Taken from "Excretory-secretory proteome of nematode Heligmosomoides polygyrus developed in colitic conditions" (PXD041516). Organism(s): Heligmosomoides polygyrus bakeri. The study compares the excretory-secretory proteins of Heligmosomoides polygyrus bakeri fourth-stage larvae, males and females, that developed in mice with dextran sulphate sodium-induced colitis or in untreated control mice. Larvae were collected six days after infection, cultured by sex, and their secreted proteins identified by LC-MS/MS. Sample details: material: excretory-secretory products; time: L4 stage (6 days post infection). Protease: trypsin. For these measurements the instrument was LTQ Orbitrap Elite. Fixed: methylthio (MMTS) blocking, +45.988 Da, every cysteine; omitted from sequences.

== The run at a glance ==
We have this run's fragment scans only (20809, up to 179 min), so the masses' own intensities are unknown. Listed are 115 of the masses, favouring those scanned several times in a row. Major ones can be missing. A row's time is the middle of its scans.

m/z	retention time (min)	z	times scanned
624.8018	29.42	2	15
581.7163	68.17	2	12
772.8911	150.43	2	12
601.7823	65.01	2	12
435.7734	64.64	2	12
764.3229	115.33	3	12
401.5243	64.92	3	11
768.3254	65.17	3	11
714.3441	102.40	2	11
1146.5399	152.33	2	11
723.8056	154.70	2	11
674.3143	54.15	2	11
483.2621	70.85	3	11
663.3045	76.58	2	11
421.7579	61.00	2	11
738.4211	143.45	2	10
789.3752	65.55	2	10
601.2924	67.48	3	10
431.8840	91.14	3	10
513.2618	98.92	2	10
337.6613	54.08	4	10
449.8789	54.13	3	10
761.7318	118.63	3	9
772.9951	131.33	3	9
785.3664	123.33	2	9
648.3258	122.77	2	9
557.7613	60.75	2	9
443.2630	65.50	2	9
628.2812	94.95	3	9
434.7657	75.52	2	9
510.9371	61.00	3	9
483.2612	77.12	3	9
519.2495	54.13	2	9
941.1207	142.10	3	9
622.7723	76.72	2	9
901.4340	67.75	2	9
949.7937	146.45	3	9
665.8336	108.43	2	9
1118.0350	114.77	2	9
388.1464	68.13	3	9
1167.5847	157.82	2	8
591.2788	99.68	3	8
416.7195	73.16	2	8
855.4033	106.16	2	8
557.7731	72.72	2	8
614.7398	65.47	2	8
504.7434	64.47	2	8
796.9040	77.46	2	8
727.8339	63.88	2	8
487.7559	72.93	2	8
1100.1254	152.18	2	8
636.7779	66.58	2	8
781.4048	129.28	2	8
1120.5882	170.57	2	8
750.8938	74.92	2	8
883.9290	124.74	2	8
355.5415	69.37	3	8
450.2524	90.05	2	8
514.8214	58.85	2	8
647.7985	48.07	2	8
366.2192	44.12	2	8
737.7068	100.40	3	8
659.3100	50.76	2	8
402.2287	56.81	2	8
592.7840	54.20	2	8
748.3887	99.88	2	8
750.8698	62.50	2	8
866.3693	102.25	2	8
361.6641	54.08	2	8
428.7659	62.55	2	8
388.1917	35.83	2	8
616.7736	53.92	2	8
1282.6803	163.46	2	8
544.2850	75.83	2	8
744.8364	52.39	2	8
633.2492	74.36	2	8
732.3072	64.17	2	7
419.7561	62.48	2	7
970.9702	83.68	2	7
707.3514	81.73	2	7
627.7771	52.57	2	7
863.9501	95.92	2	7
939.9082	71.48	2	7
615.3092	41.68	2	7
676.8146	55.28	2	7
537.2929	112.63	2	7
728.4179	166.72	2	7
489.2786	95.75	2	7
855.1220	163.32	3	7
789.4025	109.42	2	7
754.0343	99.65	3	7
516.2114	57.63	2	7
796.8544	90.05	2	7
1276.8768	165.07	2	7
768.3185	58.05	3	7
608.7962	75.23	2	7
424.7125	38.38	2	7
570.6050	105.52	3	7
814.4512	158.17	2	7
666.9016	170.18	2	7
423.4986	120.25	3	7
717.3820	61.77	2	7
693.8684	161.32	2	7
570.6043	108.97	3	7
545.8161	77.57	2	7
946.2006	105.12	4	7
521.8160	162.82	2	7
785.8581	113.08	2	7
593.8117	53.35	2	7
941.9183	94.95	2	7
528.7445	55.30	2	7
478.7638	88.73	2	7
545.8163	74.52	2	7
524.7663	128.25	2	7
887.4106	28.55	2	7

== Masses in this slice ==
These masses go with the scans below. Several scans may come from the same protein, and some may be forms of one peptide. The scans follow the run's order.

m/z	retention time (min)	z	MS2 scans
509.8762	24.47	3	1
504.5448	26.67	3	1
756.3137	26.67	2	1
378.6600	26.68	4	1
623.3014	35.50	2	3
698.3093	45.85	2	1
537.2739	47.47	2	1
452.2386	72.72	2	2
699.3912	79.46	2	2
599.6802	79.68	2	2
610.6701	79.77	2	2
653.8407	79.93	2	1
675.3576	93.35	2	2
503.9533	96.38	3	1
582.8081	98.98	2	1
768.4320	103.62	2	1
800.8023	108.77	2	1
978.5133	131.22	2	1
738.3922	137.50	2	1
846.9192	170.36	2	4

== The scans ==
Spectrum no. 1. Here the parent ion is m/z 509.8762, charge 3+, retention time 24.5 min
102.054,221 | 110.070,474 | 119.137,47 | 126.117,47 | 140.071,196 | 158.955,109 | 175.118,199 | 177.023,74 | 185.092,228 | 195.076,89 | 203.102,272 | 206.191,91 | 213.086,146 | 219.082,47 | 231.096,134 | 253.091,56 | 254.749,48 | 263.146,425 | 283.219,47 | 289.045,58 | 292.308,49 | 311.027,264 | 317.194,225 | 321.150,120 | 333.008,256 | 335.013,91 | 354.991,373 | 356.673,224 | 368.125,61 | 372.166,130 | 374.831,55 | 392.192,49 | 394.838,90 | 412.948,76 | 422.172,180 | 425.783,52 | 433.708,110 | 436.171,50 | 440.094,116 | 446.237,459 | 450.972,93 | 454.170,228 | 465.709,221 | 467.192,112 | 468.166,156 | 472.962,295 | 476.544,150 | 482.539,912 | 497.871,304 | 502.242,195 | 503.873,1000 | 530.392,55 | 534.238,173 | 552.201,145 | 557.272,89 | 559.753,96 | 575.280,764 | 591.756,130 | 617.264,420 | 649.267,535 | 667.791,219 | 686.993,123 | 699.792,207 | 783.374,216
Ion assignments: 175.118 y1 +R, 317.194 y3 +AA, 446.237 y4 +E, 575.280 y5 +E, 356.673 y6++ +H, 783.374 y7 +A, 392.192 y7++, 465.709 y8++ +M(+15.99), 534.238 y9++ +H, 591.756 y10++ +D, 394.838 y10+++, 649.267 y11++ +D, 699.792 y12++ +T, 231.096 b2 +ET, 557.272 y5-H2O, 433.708 y8-CH4SO++, 502.242 y9-CH4SO++, 559.753 y10-CH4SO++, 617.264 y11-CH4SO++, 667.791 y12-CH4SO++, 213.086 b2-H2O, 468.166 b8-H2O++, 102.054 a1, 203.102 a2, 503.873 precursor-H2O+++, 219.082 M(+15.99)A internal, 253.091 DH internal, 467.192 AHEE internal, 110.070 H immonium
Suggested sequence: ETDDHM(+15.99)AHEEAAR, 0.99

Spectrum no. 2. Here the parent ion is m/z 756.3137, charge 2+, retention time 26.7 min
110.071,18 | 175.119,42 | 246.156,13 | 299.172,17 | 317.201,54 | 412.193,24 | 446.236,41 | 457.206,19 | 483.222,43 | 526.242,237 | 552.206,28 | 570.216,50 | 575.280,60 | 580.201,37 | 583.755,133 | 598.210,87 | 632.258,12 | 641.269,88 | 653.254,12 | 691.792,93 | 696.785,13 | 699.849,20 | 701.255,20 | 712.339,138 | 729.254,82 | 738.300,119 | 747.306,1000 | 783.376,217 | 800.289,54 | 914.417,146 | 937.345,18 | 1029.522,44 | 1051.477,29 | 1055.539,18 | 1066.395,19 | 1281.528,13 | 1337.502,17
Relative to scan 1, this peptide measures about 15.99 Da lighter. Recurring here: scan 1's y1, y4, y5 and y7. Shifted by that mass, divided by the ion's charge: scan 1's y9++ to 526.242, y10++ to 583.755, y11++ to 641.269, y12++ to 691.792.
Ion assignments: 175.119 y1 +R, 246.156 y2 +A, 446.236 y4 +EA, 575.280 y5 +E, 712.339 y6 +H, 783.376 y7 +A, 914.417 y8 +M, 1051.477 y9 +H, 526.242 y9++, 583.755 y10++ +D, 1281.528 y11 +D, 641.269 y11++, 691.792 y12++ +T, 598.210 b5, 729.254 b6 +M, 800.289 b7 +A, 937.345 b8 +H, 1066.395 b9 +E, 1337.502 b12 +EAA, 632.258 y11-H2O++, 580.201 b5-H2O, 570.216 a5, 701.255 a6, 747.306 precursor-H2O++, 110.071 H immonium
Suggested sequence: ETDDHMAHEEAAR, 0.99

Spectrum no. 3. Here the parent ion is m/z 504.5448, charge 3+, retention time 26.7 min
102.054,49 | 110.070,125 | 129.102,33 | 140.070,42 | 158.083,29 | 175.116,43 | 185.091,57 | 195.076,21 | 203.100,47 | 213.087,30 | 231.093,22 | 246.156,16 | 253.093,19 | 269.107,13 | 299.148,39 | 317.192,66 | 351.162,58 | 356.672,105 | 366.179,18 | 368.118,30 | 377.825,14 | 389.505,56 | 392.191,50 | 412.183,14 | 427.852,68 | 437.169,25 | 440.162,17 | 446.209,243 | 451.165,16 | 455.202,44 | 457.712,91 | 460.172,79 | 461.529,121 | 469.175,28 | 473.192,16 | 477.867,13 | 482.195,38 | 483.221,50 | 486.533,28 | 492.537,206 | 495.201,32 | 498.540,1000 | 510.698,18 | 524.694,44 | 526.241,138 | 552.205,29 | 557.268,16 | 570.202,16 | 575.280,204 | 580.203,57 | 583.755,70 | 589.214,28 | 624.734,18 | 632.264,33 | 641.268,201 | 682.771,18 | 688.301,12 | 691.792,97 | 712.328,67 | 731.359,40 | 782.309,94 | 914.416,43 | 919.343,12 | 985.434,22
Same neutral mass as scan 2, in a different charge state and at about the same time. Shared peaks include that scan's y2, y5, y8, y9++, y10++, y11++ and y12++.
Ion assignments: 246.156 y2 +AR, 317.192 y3 +A, 575.280 y5 +EE, 356.672 y6++ +H, 392.191 y7++ +A, 914.416 y8 +M, 457.712 y8++, 526.241 y9++ +H, 583.755 y10++ +D, 389.505 y10+++, 641.268 y11++ +D, 691.792 y12++ +T, 461.529 y12+++, 469.175 b8++, 557.268 y5-H2O, 632.264 y11-H2O++, 213.087 b2-H2O, 580.203 b5-H2O, 919.343 b8-H2O, 460.172 b8-H2O++, 524.694 b9-H2O++, 589.214 b10-H2O++, 624.734 b11-H2O++, 102.054 a1, 203.100 a2, 498.540 precursor-H2O+++, 253.093 DH internal, 269.107 HM internal, 368.118 DDH internal, 110.070 H immonium
Suggested sequence: ETDDHMAHEEAAR, 0.99

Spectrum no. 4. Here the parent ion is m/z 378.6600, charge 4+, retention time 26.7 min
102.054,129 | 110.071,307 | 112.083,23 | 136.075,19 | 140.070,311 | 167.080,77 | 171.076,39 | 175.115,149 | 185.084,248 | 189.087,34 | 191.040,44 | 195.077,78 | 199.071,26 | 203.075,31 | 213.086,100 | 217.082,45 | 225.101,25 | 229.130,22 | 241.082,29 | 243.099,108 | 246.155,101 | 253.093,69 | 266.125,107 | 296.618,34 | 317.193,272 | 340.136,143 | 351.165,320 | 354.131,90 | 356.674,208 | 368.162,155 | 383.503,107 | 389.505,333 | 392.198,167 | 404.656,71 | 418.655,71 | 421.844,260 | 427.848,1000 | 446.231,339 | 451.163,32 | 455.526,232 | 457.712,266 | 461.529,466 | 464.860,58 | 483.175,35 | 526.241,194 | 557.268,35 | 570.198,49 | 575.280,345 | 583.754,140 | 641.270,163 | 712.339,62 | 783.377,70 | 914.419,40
Same neutral mass as scan 3, at another charge and at about the same time. The peaks in common include scan 3's y7++, y8, y8++, y9++, y10++, y10+++, y11++ and y12+++.
Ion assignments: 246.155 y2 +AR, 317.193 y3 +A, 446.231 y4 +E, 575.280 y5 +E, 712.339 y6 +H, 356.674 y6++, 783.377 y7 +A, 392.198 y7++, 914.419 y8 +M, 457.712 y8++, 526.241 y9++ +H, 351.165 y9+++, 583.754 y10++ +D, 389.505 y10+++, 641.270 y11++ +D, 427.848 y11+++, 461.529 y12+++ +T, 229.130 y2-NH3, 557.268 y5-H2O, 213.086 b2-H2O, 102.054 a1, 189.087 TD-CO internal, 199.071 TD-H2O internal, 217.082 TD internal, 225.101 DH-CO internal, 253.093 DH internal, 110.071 H immonium
Suggested sequence: ETDDHMAHEEAAR, 0.99

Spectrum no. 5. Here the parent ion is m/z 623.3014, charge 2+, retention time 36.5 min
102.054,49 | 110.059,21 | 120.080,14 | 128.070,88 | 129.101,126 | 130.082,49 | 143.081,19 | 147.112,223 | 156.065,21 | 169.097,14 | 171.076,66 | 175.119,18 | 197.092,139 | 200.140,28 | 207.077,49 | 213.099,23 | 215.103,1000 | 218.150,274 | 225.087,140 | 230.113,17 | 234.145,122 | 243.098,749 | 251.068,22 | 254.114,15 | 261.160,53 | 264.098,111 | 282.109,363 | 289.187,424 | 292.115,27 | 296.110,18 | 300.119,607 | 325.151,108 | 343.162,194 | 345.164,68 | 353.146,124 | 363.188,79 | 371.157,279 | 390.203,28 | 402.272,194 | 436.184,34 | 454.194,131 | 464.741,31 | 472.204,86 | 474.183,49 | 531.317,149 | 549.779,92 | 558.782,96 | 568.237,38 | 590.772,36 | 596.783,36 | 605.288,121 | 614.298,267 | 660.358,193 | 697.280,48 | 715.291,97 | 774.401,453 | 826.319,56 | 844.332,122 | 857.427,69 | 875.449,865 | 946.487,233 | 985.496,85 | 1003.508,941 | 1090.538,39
Ion assignments: none made
Suggested sequence: none found

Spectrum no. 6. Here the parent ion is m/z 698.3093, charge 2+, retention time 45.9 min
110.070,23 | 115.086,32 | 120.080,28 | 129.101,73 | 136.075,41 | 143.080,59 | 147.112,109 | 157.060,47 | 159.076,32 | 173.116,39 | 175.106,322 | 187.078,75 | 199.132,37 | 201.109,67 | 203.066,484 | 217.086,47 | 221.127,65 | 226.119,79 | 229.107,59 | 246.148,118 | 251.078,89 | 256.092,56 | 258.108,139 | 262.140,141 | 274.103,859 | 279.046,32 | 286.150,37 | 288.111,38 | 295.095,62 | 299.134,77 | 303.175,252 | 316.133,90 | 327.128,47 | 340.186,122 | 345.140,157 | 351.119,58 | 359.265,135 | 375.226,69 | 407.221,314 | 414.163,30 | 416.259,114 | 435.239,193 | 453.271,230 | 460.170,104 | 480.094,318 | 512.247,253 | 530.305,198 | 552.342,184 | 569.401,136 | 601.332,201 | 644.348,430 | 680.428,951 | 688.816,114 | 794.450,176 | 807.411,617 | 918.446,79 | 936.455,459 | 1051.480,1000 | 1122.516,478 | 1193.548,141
Ion assignments: 303.175 y2 +QR, 416.259 y3 +I, 530.305 y4 +N, 644.348 y5 +N, 807.411 y6 +Y, 936.455 y7 +E, 1051.480 y8 +D, 1122.516 y9 +A, 1193.548 y10 +A, 203.066 b2 +SD, 274.103 b3 +A, 345.140 b4 +A, 460.170 b5 +D, 286.150 y2-NH3, 918.446 y7-H2O, 256.092 b3-H2O, 327.128 b4-H2O, 115.086 AA-CO internal, 143.080 AA internal, 258.108 DAA internal, 136.075 Y immonium
Suggested sequence: SDAADEYNNIQR, 0.99

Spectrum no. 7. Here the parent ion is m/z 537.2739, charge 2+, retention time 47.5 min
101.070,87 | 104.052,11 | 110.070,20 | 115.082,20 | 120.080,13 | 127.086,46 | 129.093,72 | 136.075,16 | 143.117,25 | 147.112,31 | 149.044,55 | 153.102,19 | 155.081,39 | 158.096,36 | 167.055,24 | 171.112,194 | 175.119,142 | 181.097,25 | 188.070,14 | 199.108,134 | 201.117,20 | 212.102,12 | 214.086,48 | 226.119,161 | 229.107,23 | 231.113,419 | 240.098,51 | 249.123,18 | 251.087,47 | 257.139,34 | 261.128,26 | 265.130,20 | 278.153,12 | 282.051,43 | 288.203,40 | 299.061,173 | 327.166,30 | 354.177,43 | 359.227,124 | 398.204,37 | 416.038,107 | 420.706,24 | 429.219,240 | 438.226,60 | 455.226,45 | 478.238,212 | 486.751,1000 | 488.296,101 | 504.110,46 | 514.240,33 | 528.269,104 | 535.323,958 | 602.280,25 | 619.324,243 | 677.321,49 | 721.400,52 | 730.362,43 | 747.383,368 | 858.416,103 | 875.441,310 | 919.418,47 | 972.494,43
Ion assignments: 175.119 y1 +R, 288.203 y2 +I, 619.324 y5 +MEA, 747.383 y6 +Q, 875.441 y7 +Q, 438.226 y7++, 972.494 y8 +P, 486.751 y8++, 199.108 b2 +TP, 327.166 b3 +Q, 455.226 b4 +Q, 730.362 y6-NH3, 858.416 y7-NH3, 429.219 y7-H2O++, 478.238 y8-NH3++, 181.097 b2-H2O, 171.112 a2, 528.269 precursor-H2O++, 226.119 PQ internal, 354.177 PQQ internal, 101.070 Q immonium, 104.052 M immonium
Suggested sequence: TPQQMEAIR, 0.99

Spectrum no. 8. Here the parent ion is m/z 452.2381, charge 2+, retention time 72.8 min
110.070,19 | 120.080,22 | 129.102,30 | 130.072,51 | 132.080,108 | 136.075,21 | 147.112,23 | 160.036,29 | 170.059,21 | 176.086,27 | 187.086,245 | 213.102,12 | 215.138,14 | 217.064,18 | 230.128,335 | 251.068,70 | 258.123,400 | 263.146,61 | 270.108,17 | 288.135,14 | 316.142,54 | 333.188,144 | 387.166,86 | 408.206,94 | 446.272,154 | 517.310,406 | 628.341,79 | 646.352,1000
Ion assignments: 517.310 y4, 646.352 y5 +E, 258.123 b2 +WA, 387.166 b3 +E, 628.341 y5-H2O, 230.128 a2, 215.138 LT internal
Suggested sequence: WAEQLTR, 0.65

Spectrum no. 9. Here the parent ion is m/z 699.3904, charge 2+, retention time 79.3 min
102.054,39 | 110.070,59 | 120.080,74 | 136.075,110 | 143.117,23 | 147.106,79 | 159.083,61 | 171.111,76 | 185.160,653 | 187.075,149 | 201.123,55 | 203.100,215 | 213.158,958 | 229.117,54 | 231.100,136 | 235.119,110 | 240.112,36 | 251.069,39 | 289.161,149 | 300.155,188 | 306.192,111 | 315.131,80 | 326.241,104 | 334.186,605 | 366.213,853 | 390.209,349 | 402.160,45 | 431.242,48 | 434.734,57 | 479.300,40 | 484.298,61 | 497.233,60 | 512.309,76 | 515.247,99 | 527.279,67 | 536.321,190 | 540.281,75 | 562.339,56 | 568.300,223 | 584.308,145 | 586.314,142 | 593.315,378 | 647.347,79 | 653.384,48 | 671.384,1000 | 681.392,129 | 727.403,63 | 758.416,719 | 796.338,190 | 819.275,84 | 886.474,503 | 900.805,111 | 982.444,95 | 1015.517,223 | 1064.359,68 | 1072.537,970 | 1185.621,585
Ion assignments: 289.161 y3 +GGR, 390.209 y4 +T, 671.384 y7 +PAI, 758.416 y8 +S, 886.474 y9 +Q, 1015.517 y10 +E, 1072.537 y11 +G, 1185.621 y12 +L, 593.315 y12++, 213.158 b2 +LV, 326.241 b3 +L, 512.309 b5 +GE, 727.403 b7 +QS, 434.734 y9-H2O++, 584.308 y12-H2O++, 143.117 LG-CO internal, 171.111 LG internal, 300.155 LGE internal, 315.131 GEQ internal, 402.160 GEQS internal, 102.054 E immonium
Suggested sequence: LVLGEQSPAITGGR, 0.99

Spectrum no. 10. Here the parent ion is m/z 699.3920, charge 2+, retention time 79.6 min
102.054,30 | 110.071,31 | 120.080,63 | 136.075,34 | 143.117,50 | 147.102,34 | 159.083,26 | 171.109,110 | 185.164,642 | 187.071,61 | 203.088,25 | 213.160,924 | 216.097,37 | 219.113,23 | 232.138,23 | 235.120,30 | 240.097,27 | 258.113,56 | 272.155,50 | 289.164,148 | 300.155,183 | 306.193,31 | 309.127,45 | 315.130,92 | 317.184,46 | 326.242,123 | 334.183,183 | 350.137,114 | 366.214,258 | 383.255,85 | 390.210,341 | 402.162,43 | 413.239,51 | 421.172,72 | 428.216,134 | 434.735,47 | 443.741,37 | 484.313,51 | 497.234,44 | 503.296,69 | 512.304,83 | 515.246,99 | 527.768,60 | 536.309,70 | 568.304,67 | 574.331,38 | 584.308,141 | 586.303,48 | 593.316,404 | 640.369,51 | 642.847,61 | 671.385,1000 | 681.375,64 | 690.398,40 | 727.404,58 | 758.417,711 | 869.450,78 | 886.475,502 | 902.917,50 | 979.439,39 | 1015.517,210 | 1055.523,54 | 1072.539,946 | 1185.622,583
The same precursor as scan 9 and at about the same time. The peaks in common include that scan's y4, y7, y8, y9, y10, y11, y12 and y12++.
Ion assignments: 232.138 y2 +GR, 289.164 y3 +G, 390.210 y4 +T, 503.296 y5 +I, 574.331 y6 +A, 671.385 y7 +P, 758.417 y8 +S, 886.475 y9 +Q, 443.741 y9++, 1015.517 y10 +E, 1072.539 y11 +G, 1185.622 y12 +L, 593.316 y12++, 642.847 y13++ +V, 213.160 b2 +LV, 326.242 b3 +L, 512.304 b5 +GE, 640.369 b6 +Q, 727.404 b7 +S, 869.450 y9-NH3, 434.735 y9-H2O++, 527.768 y11-H2O++, 584.308 y12-H2O++, 185.164 a2, 484.313 a5, 187.071 GE internal, 216.097 QS internal, 300.155 LGE internal, 315.130 GEQ internal, 402.162 GEQS internal, 428.216 LGEQ internal, 102.054 E immonium
Suggested sequence: LVLGEQSPAITGGR, 0.99

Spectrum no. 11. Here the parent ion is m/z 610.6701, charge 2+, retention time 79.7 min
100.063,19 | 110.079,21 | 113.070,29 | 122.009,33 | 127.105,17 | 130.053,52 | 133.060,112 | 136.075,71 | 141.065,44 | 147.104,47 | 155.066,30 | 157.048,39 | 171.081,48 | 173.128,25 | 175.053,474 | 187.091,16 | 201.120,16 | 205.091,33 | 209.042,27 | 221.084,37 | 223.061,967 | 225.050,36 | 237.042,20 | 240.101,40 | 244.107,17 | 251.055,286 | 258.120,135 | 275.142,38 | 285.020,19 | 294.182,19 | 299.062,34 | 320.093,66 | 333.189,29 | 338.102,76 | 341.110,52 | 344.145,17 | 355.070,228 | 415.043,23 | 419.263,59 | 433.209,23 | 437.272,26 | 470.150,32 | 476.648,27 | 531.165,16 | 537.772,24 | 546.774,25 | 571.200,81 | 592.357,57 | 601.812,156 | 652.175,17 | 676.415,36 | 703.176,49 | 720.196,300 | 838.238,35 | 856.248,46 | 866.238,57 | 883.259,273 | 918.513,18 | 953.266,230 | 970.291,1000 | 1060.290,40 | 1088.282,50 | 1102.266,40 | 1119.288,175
Ion assignments: 133.060 y1 +N, 341.110 y3 +GE(+21.98), 470.150 y4 +E, 571.200 y5 +T, 720.196 y6 +C, 883.259 y7 +Y, 970.291 y8 +S, 1119.288 y9 +C, 251.055 b2 +TC, 1088.282 b9, 703.176 y6-NH3, 866.238 y7-NH3, 953.266 y8-NH3, 1102.266 y9-NH3, 1060.290 a9, 136.075 Y immonium
Suggested sequence: TCSYCTEGEN and a sodium ion in place of a proton (+21.982 Da), position not fixed by the fragments, 0.90

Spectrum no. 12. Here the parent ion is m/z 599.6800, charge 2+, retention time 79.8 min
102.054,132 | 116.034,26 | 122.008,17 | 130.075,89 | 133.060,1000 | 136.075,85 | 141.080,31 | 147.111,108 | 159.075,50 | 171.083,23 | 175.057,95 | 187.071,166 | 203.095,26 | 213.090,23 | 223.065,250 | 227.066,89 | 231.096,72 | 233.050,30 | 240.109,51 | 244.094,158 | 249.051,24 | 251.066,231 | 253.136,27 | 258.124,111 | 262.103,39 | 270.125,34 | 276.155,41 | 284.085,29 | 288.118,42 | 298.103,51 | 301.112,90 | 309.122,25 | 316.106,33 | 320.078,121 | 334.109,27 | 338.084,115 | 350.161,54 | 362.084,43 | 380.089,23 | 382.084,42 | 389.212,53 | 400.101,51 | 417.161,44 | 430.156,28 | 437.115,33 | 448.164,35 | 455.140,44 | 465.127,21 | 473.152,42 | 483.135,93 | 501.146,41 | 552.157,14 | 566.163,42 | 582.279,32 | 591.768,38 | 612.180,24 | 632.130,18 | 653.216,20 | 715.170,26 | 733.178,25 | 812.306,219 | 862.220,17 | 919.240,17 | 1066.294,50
Against scan 11, the neutral mass is about 21.98 Da lighter. Recurring here: scan 11's y1. Moved by the same mass: scan 11's b9 to 1066.294, y4 to 448.164.
Ion assignments: 133.060 y1 +N, 262.103 y2 +E, 448.164 y4 +EG, 338.084 b3 +TCS, 501.146 b4 +Y, 1066.294 b9, 116.034 y1-NH3, 244.094 y2-H2O, 301.112 y3-H2O, 430.156 y4-H2O, 320.078 b3-H2O, 483.135 b4-H2O, 632.130 b5-H2O, 733.178 b6-H2O, 862.220 b7-H2O, 919.240 b8-H2O, 473.152 a4, 159.075 EG-CO internal, 187.071 EG internal, 231.096 TE internal, 288.118 TEG internal, 400.101 CSY internal, 417.161 TEGE internal, 437.115 CTEG internal, 102.054 E immonium, 136.075 Y immonium
Suggested sequence: TCSYCTEGEN, 0.85

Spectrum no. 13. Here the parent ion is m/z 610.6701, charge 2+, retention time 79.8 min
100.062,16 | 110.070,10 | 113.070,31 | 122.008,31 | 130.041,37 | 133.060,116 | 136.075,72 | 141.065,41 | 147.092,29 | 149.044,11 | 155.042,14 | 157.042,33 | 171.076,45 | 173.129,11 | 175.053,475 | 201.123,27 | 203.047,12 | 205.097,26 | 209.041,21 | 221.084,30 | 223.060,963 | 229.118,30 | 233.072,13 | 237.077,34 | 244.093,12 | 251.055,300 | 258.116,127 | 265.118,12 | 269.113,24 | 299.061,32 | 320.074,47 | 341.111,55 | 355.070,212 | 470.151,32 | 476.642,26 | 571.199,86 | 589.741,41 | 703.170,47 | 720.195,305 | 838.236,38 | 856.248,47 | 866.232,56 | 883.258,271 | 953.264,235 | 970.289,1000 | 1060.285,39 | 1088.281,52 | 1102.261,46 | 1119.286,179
Same precursor as scan 11 and at about the same time. Shared peaks include that scan's y1, y3, y4, y5, y6, y7, y8 and y9.
Ion assignments: 133.060 y1 +N, 341.111 y3 +GE(+21.98), 470.151 y4 +E, 571.199 y5 +T, 720.195 y6 +C, 883.258 y7 +Y, 970.289 y8 +S, 1119.286 y9 +C, 251.055 b2 +TC, 1088.281 b9, 703.170 y6-NH3, 866.232 y7-NH3, 953.264 y8-NH3, 1102.261 y9-NH3, 320.074 b3-H2O, 223.060 a2, 1060.285 a9, 136.075 Y immonium
Suggested sequence: TCSYCTEGEN + a sodium ion in place of a proton (+21.982 Da) (site open), 0.90

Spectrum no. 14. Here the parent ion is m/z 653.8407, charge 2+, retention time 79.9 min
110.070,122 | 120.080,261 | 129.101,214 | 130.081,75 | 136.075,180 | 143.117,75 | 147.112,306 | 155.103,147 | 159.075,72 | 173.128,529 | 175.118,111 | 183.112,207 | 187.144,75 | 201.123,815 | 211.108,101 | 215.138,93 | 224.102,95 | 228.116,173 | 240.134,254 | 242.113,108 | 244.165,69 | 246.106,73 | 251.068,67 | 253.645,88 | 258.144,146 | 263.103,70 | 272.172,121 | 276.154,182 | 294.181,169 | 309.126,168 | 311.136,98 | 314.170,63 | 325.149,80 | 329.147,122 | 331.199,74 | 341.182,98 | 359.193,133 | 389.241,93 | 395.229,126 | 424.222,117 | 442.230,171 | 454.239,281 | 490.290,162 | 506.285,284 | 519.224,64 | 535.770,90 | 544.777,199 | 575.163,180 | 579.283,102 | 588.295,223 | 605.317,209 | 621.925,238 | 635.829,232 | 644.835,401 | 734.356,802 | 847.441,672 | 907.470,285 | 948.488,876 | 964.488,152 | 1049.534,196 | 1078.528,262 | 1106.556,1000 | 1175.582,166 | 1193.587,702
Ion assignments: 147.112 y1 +K, 276.154 y2 +E, 389.241 y3 +I, 490.290 y4 +T, 605.317 y5 +D, 734.356 y6 +E, 847.441 y7 +I, 424.222 y7++, 948.488 y8 +T, 1049.534 y9 +T, 1106.556 y10 +G, 1193.587 y11 +S, 201.123 b2 +LS, 258.144 b3 +G, 359.193 b4 +T, 129.101 y1-H2O, 588.295 y5-NH3, 544.777 y10-H2O++, 1175.582 y11-H2O, 183.112 b2-H2O, 240.134 b3-H2O, 341.182 b4-H2O, 442.230 b5-H2O, 173.128 a2, 331.199 a4, 644.835 precursor-H2O++, 159.075 GT internal, 187.144 TI-CO internal, 215.138 TI internal, 246.106 SGT internal
Suggested sequence: LSGTTIEDTIEK, 0.99

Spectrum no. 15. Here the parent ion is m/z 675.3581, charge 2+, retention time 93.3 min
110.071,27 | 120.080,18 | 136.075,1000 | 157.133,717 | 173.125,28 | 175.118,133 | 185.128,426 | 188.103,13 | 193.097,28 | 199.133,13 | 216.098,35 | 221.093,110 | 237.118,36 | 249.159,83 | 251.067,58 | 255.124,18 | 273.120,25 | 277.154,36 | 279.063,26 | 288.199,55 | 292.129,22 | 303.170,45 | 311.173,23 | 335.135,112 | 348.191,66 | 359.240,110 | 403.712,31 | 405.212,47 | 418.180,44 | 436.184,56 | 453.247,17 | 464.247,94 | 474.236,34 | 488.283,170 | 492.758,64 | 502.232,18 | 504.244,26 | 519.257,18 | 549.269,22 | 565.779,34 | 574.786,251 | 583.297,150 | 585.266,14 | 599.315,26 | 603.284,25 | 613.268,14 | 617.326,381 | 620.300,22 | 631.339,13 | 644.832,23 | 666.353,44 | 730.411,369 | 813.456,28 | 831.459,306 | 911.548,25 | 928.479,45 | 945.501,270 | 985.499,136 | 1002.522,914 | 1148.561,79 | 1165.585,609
Ion assignments: 175.118 y1 +R, 359.240 y3 +AI, 488.283 y4 +E, 617.326 y5 +E, 730.411 y6 +L, 831.459 y7 +T, 945.501 y8 +N, 1002.522 y9 +G, 1165.585 y10 +Y, 583.297 y10++, 185.128 b2 +AL, 348.191 b3 +Y, 405.212 b4 +G, 519.257 b5 +N, 620.300 b6 +T, 599.315 y5-H2O, 813.456 y7-H2O, 928.479 y8-NH3, 464.247 y8-H2O++, 985.499 y9-NH3, 492.758 y9-H2O++, 1148.561 y10-NH3, 574.786 y10-NH3++, 502.232 b5-NH3, 603.284 b6-NH3, 157.133 a2, 666.353 precursor-H2O++, 188.103 NT-CO internal, 193.097 YG-CO internal, 216.098 NT internal, 221.093 YG internal, 249.159 LY-CO internal, 273.120 GNT internal, 277.154 LY internal, 335.135 YGN internal, 436.184 YGNT internal, 136.075 Y immonium
Suggested sequence: ALYGNTLEEAIR, 0.99

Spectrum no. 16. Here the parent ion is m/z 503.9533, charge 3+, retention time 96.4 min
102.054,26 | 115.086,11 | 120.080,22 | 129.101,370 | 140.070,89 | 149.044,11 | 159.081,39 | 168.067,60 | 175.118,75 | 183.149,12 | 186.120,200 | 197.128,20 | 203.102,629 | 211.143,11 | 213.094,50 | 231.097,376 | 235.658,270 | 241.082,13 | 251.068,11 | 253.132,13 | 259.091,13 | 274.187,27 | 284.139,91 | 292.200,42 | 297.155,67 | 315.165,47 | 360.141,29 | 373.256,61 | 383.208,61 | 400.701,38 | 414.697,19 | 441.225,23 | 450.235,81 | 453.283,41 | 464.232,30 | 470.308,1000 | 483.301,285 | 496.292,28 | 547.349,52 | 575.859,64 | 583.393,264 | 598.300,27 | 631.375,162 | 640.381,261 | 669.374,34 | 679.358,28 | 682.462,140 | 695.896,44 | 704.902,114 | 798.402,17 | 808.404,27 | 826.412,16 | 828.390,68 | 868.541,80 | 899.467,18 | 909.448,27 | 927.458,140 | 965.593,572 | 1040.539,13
Ion assignments: 175.118 y1 +R, 274.187 y2 +V, 373.256 y3 +V, 470.308 y4 +P, 235.658 y4++, 583.393 y5 +L, 292.200 y5++, 682.462 y6 +V, 868.541 y7 +W, 965.593 y8 +P, 483.301 y8++, 547.349 y9++ +K, 575.859 y10++ +G, 640.381 y11++ +E, 704.902 y12++ +E, 231.097 b2 +TE, 360.141 b3 +E, 828.390 b7, 414.697 b7++, 927.458 b8 +V, 464.232 b8++, 1040.539 b9 +L, 453.283 y4-NH3, 631.375 y11-H2O++, 695.896 y12-H2O++, 909.448 b8-H2O, 203.102 a2, 899.467 a8, 183.149 LP-CO internal, 197.128 PV internal, 211.143 LP internal, 241.082 EE-H2O internal, 259.091 EE internal, 284.139 PW internal, 297.155 EGK-H2O internal, 315.165 EGK internal, 383.208 PWV internal, 496.292 PWVL internal, 102.054 E immonium
Suggested sequence: TEEGKPWVLPVVR, 0.99

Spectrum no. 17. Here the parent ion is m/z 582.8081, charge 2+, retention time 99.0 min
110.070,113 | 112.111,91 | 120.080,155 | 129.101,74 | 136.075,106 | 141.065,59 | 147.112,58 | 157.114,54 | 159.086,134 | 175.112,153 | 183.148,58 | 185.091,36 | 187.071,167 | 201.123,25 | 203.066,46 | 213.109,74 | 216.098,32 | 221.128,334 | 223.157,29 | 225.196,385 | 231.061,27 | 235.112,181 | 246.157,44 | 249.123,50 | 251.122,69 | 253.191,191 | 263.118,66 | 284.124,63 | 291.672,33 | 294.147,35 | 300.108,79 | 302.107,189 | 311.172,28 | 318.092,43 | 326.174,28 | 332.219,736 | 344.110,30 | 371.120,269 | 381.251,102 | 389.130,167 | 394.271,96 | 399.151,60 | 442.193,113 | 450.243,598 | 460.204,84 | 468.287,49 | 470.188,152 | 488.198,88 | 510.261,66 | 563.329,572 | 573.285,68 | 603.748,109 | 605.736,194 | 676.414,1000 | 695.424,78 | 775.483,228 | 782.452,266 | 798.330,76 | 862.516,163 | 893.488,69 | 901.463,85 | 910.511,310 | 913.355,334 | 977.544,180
Ion assignments: 246.157 y2 +AR, 450.243 y4 +GF, 563.329 y5 +I, 676.414 y6 +L, 775.483 y7 +V, 862.516 y8 +S, 977.544 y9 +D, 187.071 b2 +AD, 389.130 b4 +DS, 488.198 b5 +V, 371.120 b4-H2O, 470.188 b5-H2O, 460.204 a5, 318.092 DDS internal, 120.080 F immonium
Suggested sequence: ADDSVLIGFAR at M+1, 0.99

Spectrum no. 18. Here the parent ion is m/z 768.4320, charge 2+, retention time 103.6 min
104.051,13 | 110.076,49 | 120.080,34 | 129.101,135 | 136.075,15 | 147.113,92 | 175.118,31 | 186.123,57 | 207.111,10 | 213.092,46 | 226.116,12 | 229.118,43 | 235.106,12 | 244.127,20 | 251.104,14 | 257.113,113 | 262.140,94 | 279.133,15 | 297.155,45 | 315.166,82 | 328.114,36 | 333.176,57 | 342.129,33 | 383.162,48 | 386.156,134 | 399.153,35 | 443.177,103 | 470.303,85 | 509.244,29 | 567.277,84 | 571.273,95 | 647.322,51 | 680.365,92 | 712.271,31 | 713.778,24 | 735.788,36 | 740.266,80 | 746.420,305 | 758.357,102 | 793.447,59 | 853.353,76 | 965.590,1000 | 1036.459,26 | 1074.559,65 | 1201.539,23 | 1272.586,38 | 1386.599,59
Against scan 16, the neutral mass is about 26.01 Da heavier. Shared peaks include that scan's y1, y4 and y8. Moved by the same mass: scan 16's b2 to 257.113, b3 to 386.156.
Ion assignments: 175.118 y1 +R, 470.303 y4 +PVV, 965.590 y8, 257.113 b2 +(+26.02)-TE, 386.156 b3 +E, 443.177 b4 +G, 571.273 b5 +K, 229.118 a2, 186.123 GK internal, 297.155 EGK-H2O internal, 315.166 EGK internal
Suggested sequence: (+26.02)-TEEGKPWVLPVVR, 0.90

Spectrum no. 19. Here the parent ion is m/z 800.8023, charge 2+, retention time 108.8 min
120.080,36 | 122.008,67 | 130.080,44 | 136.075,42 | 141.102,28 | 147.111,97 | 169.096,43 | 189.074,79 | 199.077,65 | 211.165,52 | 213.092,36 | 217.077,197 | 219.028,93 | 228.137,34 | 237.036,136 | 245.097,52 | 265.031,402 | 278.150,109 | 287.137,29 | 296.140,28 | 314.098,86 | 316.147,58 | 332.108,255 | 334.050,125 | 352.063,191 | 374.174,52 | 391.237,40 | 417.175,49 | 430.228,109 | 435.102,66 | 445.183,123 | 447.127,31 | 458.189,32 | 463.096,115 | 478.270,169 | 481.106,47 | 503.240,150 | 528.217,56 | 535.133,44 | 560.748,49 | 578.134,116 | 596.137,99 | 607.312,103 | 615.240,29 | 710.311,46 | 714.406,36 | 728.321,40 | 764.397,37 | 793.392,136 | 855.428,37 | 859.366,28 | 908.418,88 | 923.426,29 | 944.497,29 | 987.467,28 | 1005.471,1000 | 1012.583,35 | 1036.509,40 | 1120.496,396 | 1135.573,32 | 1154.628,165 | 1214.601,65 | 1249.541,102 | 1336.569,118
Ion assignments: 147.111 y1 +K, 278.150 y2 +M, 391.237 y3 +L, 478.270 y4 +S, 607.312 y5 +Q(+0.98), 793.392 y6 +W, 908.418 y7 +D, 1005.471 y8 +P, 503.240 y8++, 1120.496 y9 +D, 560.748 y9++, 1249.541 y10 +E, 1336.569 y11 +S, 265.031 b2 +CD, 352.063 b3 +S, 481.106 b4 +E, 596.137 b5 +D, 987.467 y8-H2O, 334.050 b3-H2O, 463.096 b4-H2O, 122.008 a1, 237.036 a2, 314.098 DSE-H2O internal, 332.108 DSE internal, 615.240 PDWQ(+0.98)S internal, 728.321 PDWQ(+0.98)SL internal
Suggested sequence: CDSEDPDWQ(+0.98)SLMK, 0.99

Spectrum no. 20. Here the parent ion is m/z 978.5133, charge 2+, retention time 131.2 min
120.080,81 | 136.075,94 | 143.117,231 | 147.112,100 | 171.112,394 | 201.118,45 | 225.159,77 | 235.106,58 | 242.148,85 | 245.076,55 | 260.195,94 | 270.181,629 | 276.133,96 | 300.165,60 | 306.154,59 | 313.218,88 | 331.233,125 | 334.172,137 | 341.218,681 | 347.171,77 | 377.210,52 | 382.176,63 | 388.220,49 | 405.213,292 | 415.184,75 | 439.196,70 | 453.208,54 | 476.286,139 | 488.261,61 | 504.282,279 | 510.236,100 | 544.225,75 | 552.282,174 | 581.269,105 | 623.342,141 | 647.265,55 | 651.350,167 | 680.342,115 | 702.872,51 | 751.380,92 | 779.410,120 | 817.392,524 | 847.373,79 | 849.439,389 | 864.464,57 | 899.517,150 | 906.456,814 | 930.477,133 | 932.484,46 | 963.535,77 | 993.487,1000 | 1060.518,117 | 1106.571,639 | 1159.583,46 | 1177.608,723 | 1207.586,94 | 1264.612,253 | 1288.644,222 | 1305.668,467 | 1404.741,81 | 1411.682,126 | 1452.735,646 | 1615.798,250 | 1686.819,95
Ion assignments: 147.112 y1 +K, 260.195 y2 +L, 331.233 y3 +A, 623.342 y5 +YE, 849.439 y7 +PE, 906.456 y8 +G, 993.487 y9 +S, 1106.571 y10 +L, 1177.608 y11 +A, 1305.668 y12 +Q, 1452.735 y13 +F, 1615.798 y14 +Y, 171.112 b2 +AV, 270.181 b3 +V, 341.218 b4 +A, 504.282 b5 +Y, 651.350 b6 +F, 779.410 b7 +Q, 963.535 b9 +AL, 1288.644 y12-NH3, 143.117 a2, 476.286 a5, 235.106 AY internal, 276.133 FQ internal, 347.171 FQA internal, 382.176 AYF internal, 439.196 YFQ internal, 510.236 AYFQ internal, 120.080 F immonium, 136.075 Y immonium
Suggested sequence: AVVAYFQALSGPEYEALK, 0.99

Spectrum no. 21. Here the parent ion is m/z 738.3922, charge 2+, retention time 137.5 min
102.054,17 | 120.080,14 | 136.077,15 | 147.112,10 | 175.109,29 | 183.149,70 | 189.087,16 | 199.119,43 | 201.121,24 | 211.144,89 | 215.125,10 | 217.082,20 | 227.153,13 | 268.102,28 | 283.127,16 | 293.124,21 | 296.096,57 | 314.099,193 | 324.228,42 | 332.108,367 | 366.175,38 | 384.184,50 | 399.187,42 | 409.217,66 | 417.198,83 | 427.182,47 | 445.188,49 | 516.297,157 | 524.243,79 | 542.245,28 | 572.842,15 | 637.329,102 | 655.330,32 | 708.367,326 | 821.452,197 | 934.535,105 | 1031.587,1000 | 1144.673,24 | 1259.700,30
Ion assignments: 409.217 y3 +SFR, 524.243 y4 +D, 637.329 y5 +I, 708.367 y6 +A, 821.452 y7 +I, 934.535 y8 +L, 1031.587 y9 +P, 516.297 y9++, 1144.673 y10 +L, 572.842 y10++, 1259.700 y11 +D, 217.082 b2 +ES, 332.108 b3 +D, 445.188 b4 +L, 542.245 b5 +P, 655.330 b6 +L, 314.099 b3-H2O, 427.182 b4-H2O, 102.054 a1, 189.087 a2, 417.198 a4, 183.149 LP-CO internal, 211.144 LP internal, 324.228 LPL internal, 120.080 F immonium
Suggested sequence: ESDLPLIAIDSFR, 0.99

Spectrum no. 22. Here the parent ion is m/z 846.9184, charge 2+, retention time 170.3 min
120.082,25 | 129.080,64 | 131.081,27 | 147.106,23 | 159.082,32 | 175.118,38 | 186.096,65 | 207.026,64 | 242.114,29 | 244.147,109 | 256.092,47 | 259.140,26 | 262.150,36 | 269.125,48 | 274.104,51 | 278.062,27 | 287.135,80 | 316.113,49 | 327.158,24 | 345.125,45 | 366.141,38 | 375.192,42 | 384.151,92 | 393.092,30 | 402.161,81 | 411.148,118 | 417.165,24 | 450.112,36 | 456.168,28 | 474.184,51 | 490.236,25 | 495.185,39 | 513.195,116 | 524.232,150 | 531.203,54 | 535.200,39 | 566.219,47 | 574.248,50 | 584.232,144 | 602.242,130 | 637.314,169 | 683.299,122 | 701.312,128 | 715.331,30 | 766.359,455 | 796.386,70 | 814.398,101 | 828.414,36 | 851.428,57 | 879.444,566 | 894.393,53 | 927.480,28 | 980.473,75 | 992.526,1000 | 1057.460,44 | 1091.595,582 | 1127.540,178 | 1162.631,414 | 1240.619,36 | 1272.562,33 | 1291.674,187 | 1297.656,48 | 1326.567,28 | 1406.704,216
Ion assignments: 175.118 y1 +R, 262.150 y2 +S, 411.148 y3 +C, 524.232 y4 +L, 637.314 y5 +I, 766.359 y6 +E, 879.444 y7 +I, 992.526 y8 +L, 1091.595 y9 +V, 1162.631 y10 +A, 1291.674 y11 +E, 1406.704 y12 +D, 287.135 b4, 402.161 b5 +D, 531.203 b6 +E, 602.242 b7 +A, 701.312 b8 +V, 814.398 b9 +L, 927.480 b10 +I, 269.125 b4-H2O, 384.151 b5-H2O, 513.195 b6-H2O, 584.232 b7-H2O, 683.299 b8-H2O, 796.386 b9-H2O, 259.140 a4, 574.248 a7, 256.092 GTD-H2O internal, 274.104 GTD internal, 316.113 DEA internal
Suggested sequence: GAGTDEAVLIEILCSR, 0.99

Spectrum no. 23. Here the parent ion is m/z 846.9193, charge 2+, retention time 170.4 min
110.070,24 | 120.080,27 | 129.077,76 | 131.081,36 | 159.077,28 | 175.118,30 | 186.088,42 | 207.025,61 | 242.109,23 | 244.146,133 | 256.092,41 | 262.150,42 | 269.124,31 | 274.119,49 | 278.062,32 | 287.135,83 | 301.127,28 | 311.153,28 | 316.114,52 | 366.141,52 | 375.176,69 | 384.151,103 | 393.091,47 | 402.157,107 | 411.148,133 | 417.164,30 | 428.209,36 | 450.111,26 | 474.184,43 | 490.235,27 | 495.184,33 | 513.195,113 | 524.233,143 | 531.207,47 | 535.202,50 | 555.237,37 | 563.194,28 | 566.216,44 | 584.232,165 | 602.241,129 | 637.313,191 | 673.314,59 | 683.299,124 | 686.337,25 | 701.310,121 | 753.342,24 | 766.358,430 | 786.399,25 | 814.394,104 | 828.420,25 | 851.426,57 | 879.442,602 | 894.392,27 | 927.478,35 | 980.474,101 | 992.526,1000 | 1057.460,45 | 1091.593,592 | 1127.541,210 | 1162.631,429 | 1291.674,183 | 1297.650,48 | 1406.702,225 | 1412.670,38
Same precursor as scan 22 and at about the same time. Shared peaks include that scan's y5, y6, y7, y8, y9, y10, y11 and y12.
Ion assignments: 175.118 y1 +R, 262.150 y2 +S, 411.148 y3 +C, 524.233 y4 +L, 637.313 y5 +I, 766.358 y6 +E, 879.442 y7 +I, 992.526 y8 +L, 1091.593 y9 +V, 1162.631 y10 +A, 1291.674 y11 +E, 1406.702 y12 +D, 186.088 b3 +GAG, 287.135 b4 +T, 402.157 b5 +D, 531.207 b6 +E, 602.241 b7 +A, 701.310 b8 +V, 814.394 b9 +L, 927.478 b10 +I, 269.124 b4-H2O, 384.151 b5-H2O, 513.195 b6-H2O, 584.232 b7-H2O, 683.299 b8-H2O, 673.314 a8, 786.399 a9, 131.081 GT-CO internal, 159.077 GT internal, 316.114 DEA internal, 417.164 TDEA internal
Suggested sequence: GAGTDEAVLIEILCSR, 0.99

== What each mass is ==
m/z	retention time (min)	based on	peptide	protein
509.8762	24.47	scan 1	ETDDHM(+15.99)AHEEAAR	Annexin (A0A3P8E4E5)
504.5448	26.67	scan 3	ETDDHMAHEEAAR	Annexin (A0A3P8E4E5)
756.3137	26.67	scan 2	ETDDHMAHEEAAR	Annexin (A0A3P8E4E5)
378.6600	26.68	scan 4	ETDDHMAHEEAAR	Annexin (A0A3P8E4E5)
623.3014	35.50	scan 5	unassigned	-
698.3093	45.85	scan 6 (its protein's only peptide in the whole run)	SDAADEYNNIQR	Col_cuticle_N domain-containing protein (A0A183FUL0) (rests on one peptide)
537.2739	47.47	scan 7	TPQQMEAIR	Annexin (A0A3P8E4E5)
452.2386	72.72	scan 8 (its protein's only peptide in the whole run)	WAEQLTR (uncertain)	Myb_DNA-bind_5 domain-containing protein (A0A3P8G9R5), if the peptide is right (rests on one peptide)
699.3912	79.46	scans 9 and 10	LVLGEQSPAITGGR	Aspartate aminotransferase (A0A183FI07)
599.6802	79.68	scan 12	TCSYCTEGEN	ShKT domain-containing protein (A0A183G6L3)
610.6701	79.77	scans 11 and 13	TCSYCTEGEN with a sodium ion in place of a proton (+21.982 Da); the site is not settled	ShKT domain-containing protein (A0A183G6L3)
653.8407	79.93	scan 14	LSGTTIEDTIEK	Annexin (A0A3P8E4E5)
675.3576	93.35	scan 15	ALYGNTLEEAIR	Annexin (A0A3P8E4E5)
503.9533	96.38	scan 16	TEEGKPWVLPVVR	Aspartate aminotransferase (A0A183FI07)
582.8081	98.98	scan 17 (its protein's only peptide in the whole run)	ADDSVLIGFAR at M+1	PAN domain protein (A0A183F1S4) (rests on one peptide)
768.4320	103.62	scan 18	(+26.02)-TEEGKPWVLPVVR	Aspartate aminotransferase (A0A183FI07)
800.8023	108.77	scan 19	CDSEDPDWQ(+0.98)SLMK	ShKT domain-containing protein (A0A183G6L3)
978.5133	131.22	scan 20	AVVAYFQALSGPEYEALK	Thioredoxin domain-containing protein (A0A3P8ER50)
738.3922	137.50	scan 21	ESDLPLIAIDSFR	Thioredoxin domain-containing protein (A0A3P8ER50)
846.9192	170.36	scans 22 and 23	GAGTDEAVLIEILCSR	Annexin (A0A3P8E4E5)

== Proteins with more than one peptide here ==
- Scans 1, 2, 3, 4, 7, 14, 15, 22 and 23: 5 peptides of Annexin (HPBE_LOCUS16847, A0A3P8E4E5). These scans cover residues 50-74, 114-126, 166-177 and 240-251 of its 256 residues.
- Scans 9, 10, 16 and 18: 2 peptides of Aspartate aminotransferase (HPBE_LOCUS6469, A0A183FI07). These scans cover residues 40-52 and 84-97 of its 408 residues.
- Scans 11, 12, 13 and 19: 2 peptides of ShKT domain-containing protein (HPBE_LOCUS17348, A0A183G6L3). These scans cover residues 61-73 and 79-88 of its 88 residues.
- Scans 20 and 21: 2 peptides of Thioredoxin domain-containing protein (HPBE_LOCUS18454, A0A3P8ER50). These scans cover residues 141-158 and 274-286 of its 372 residues.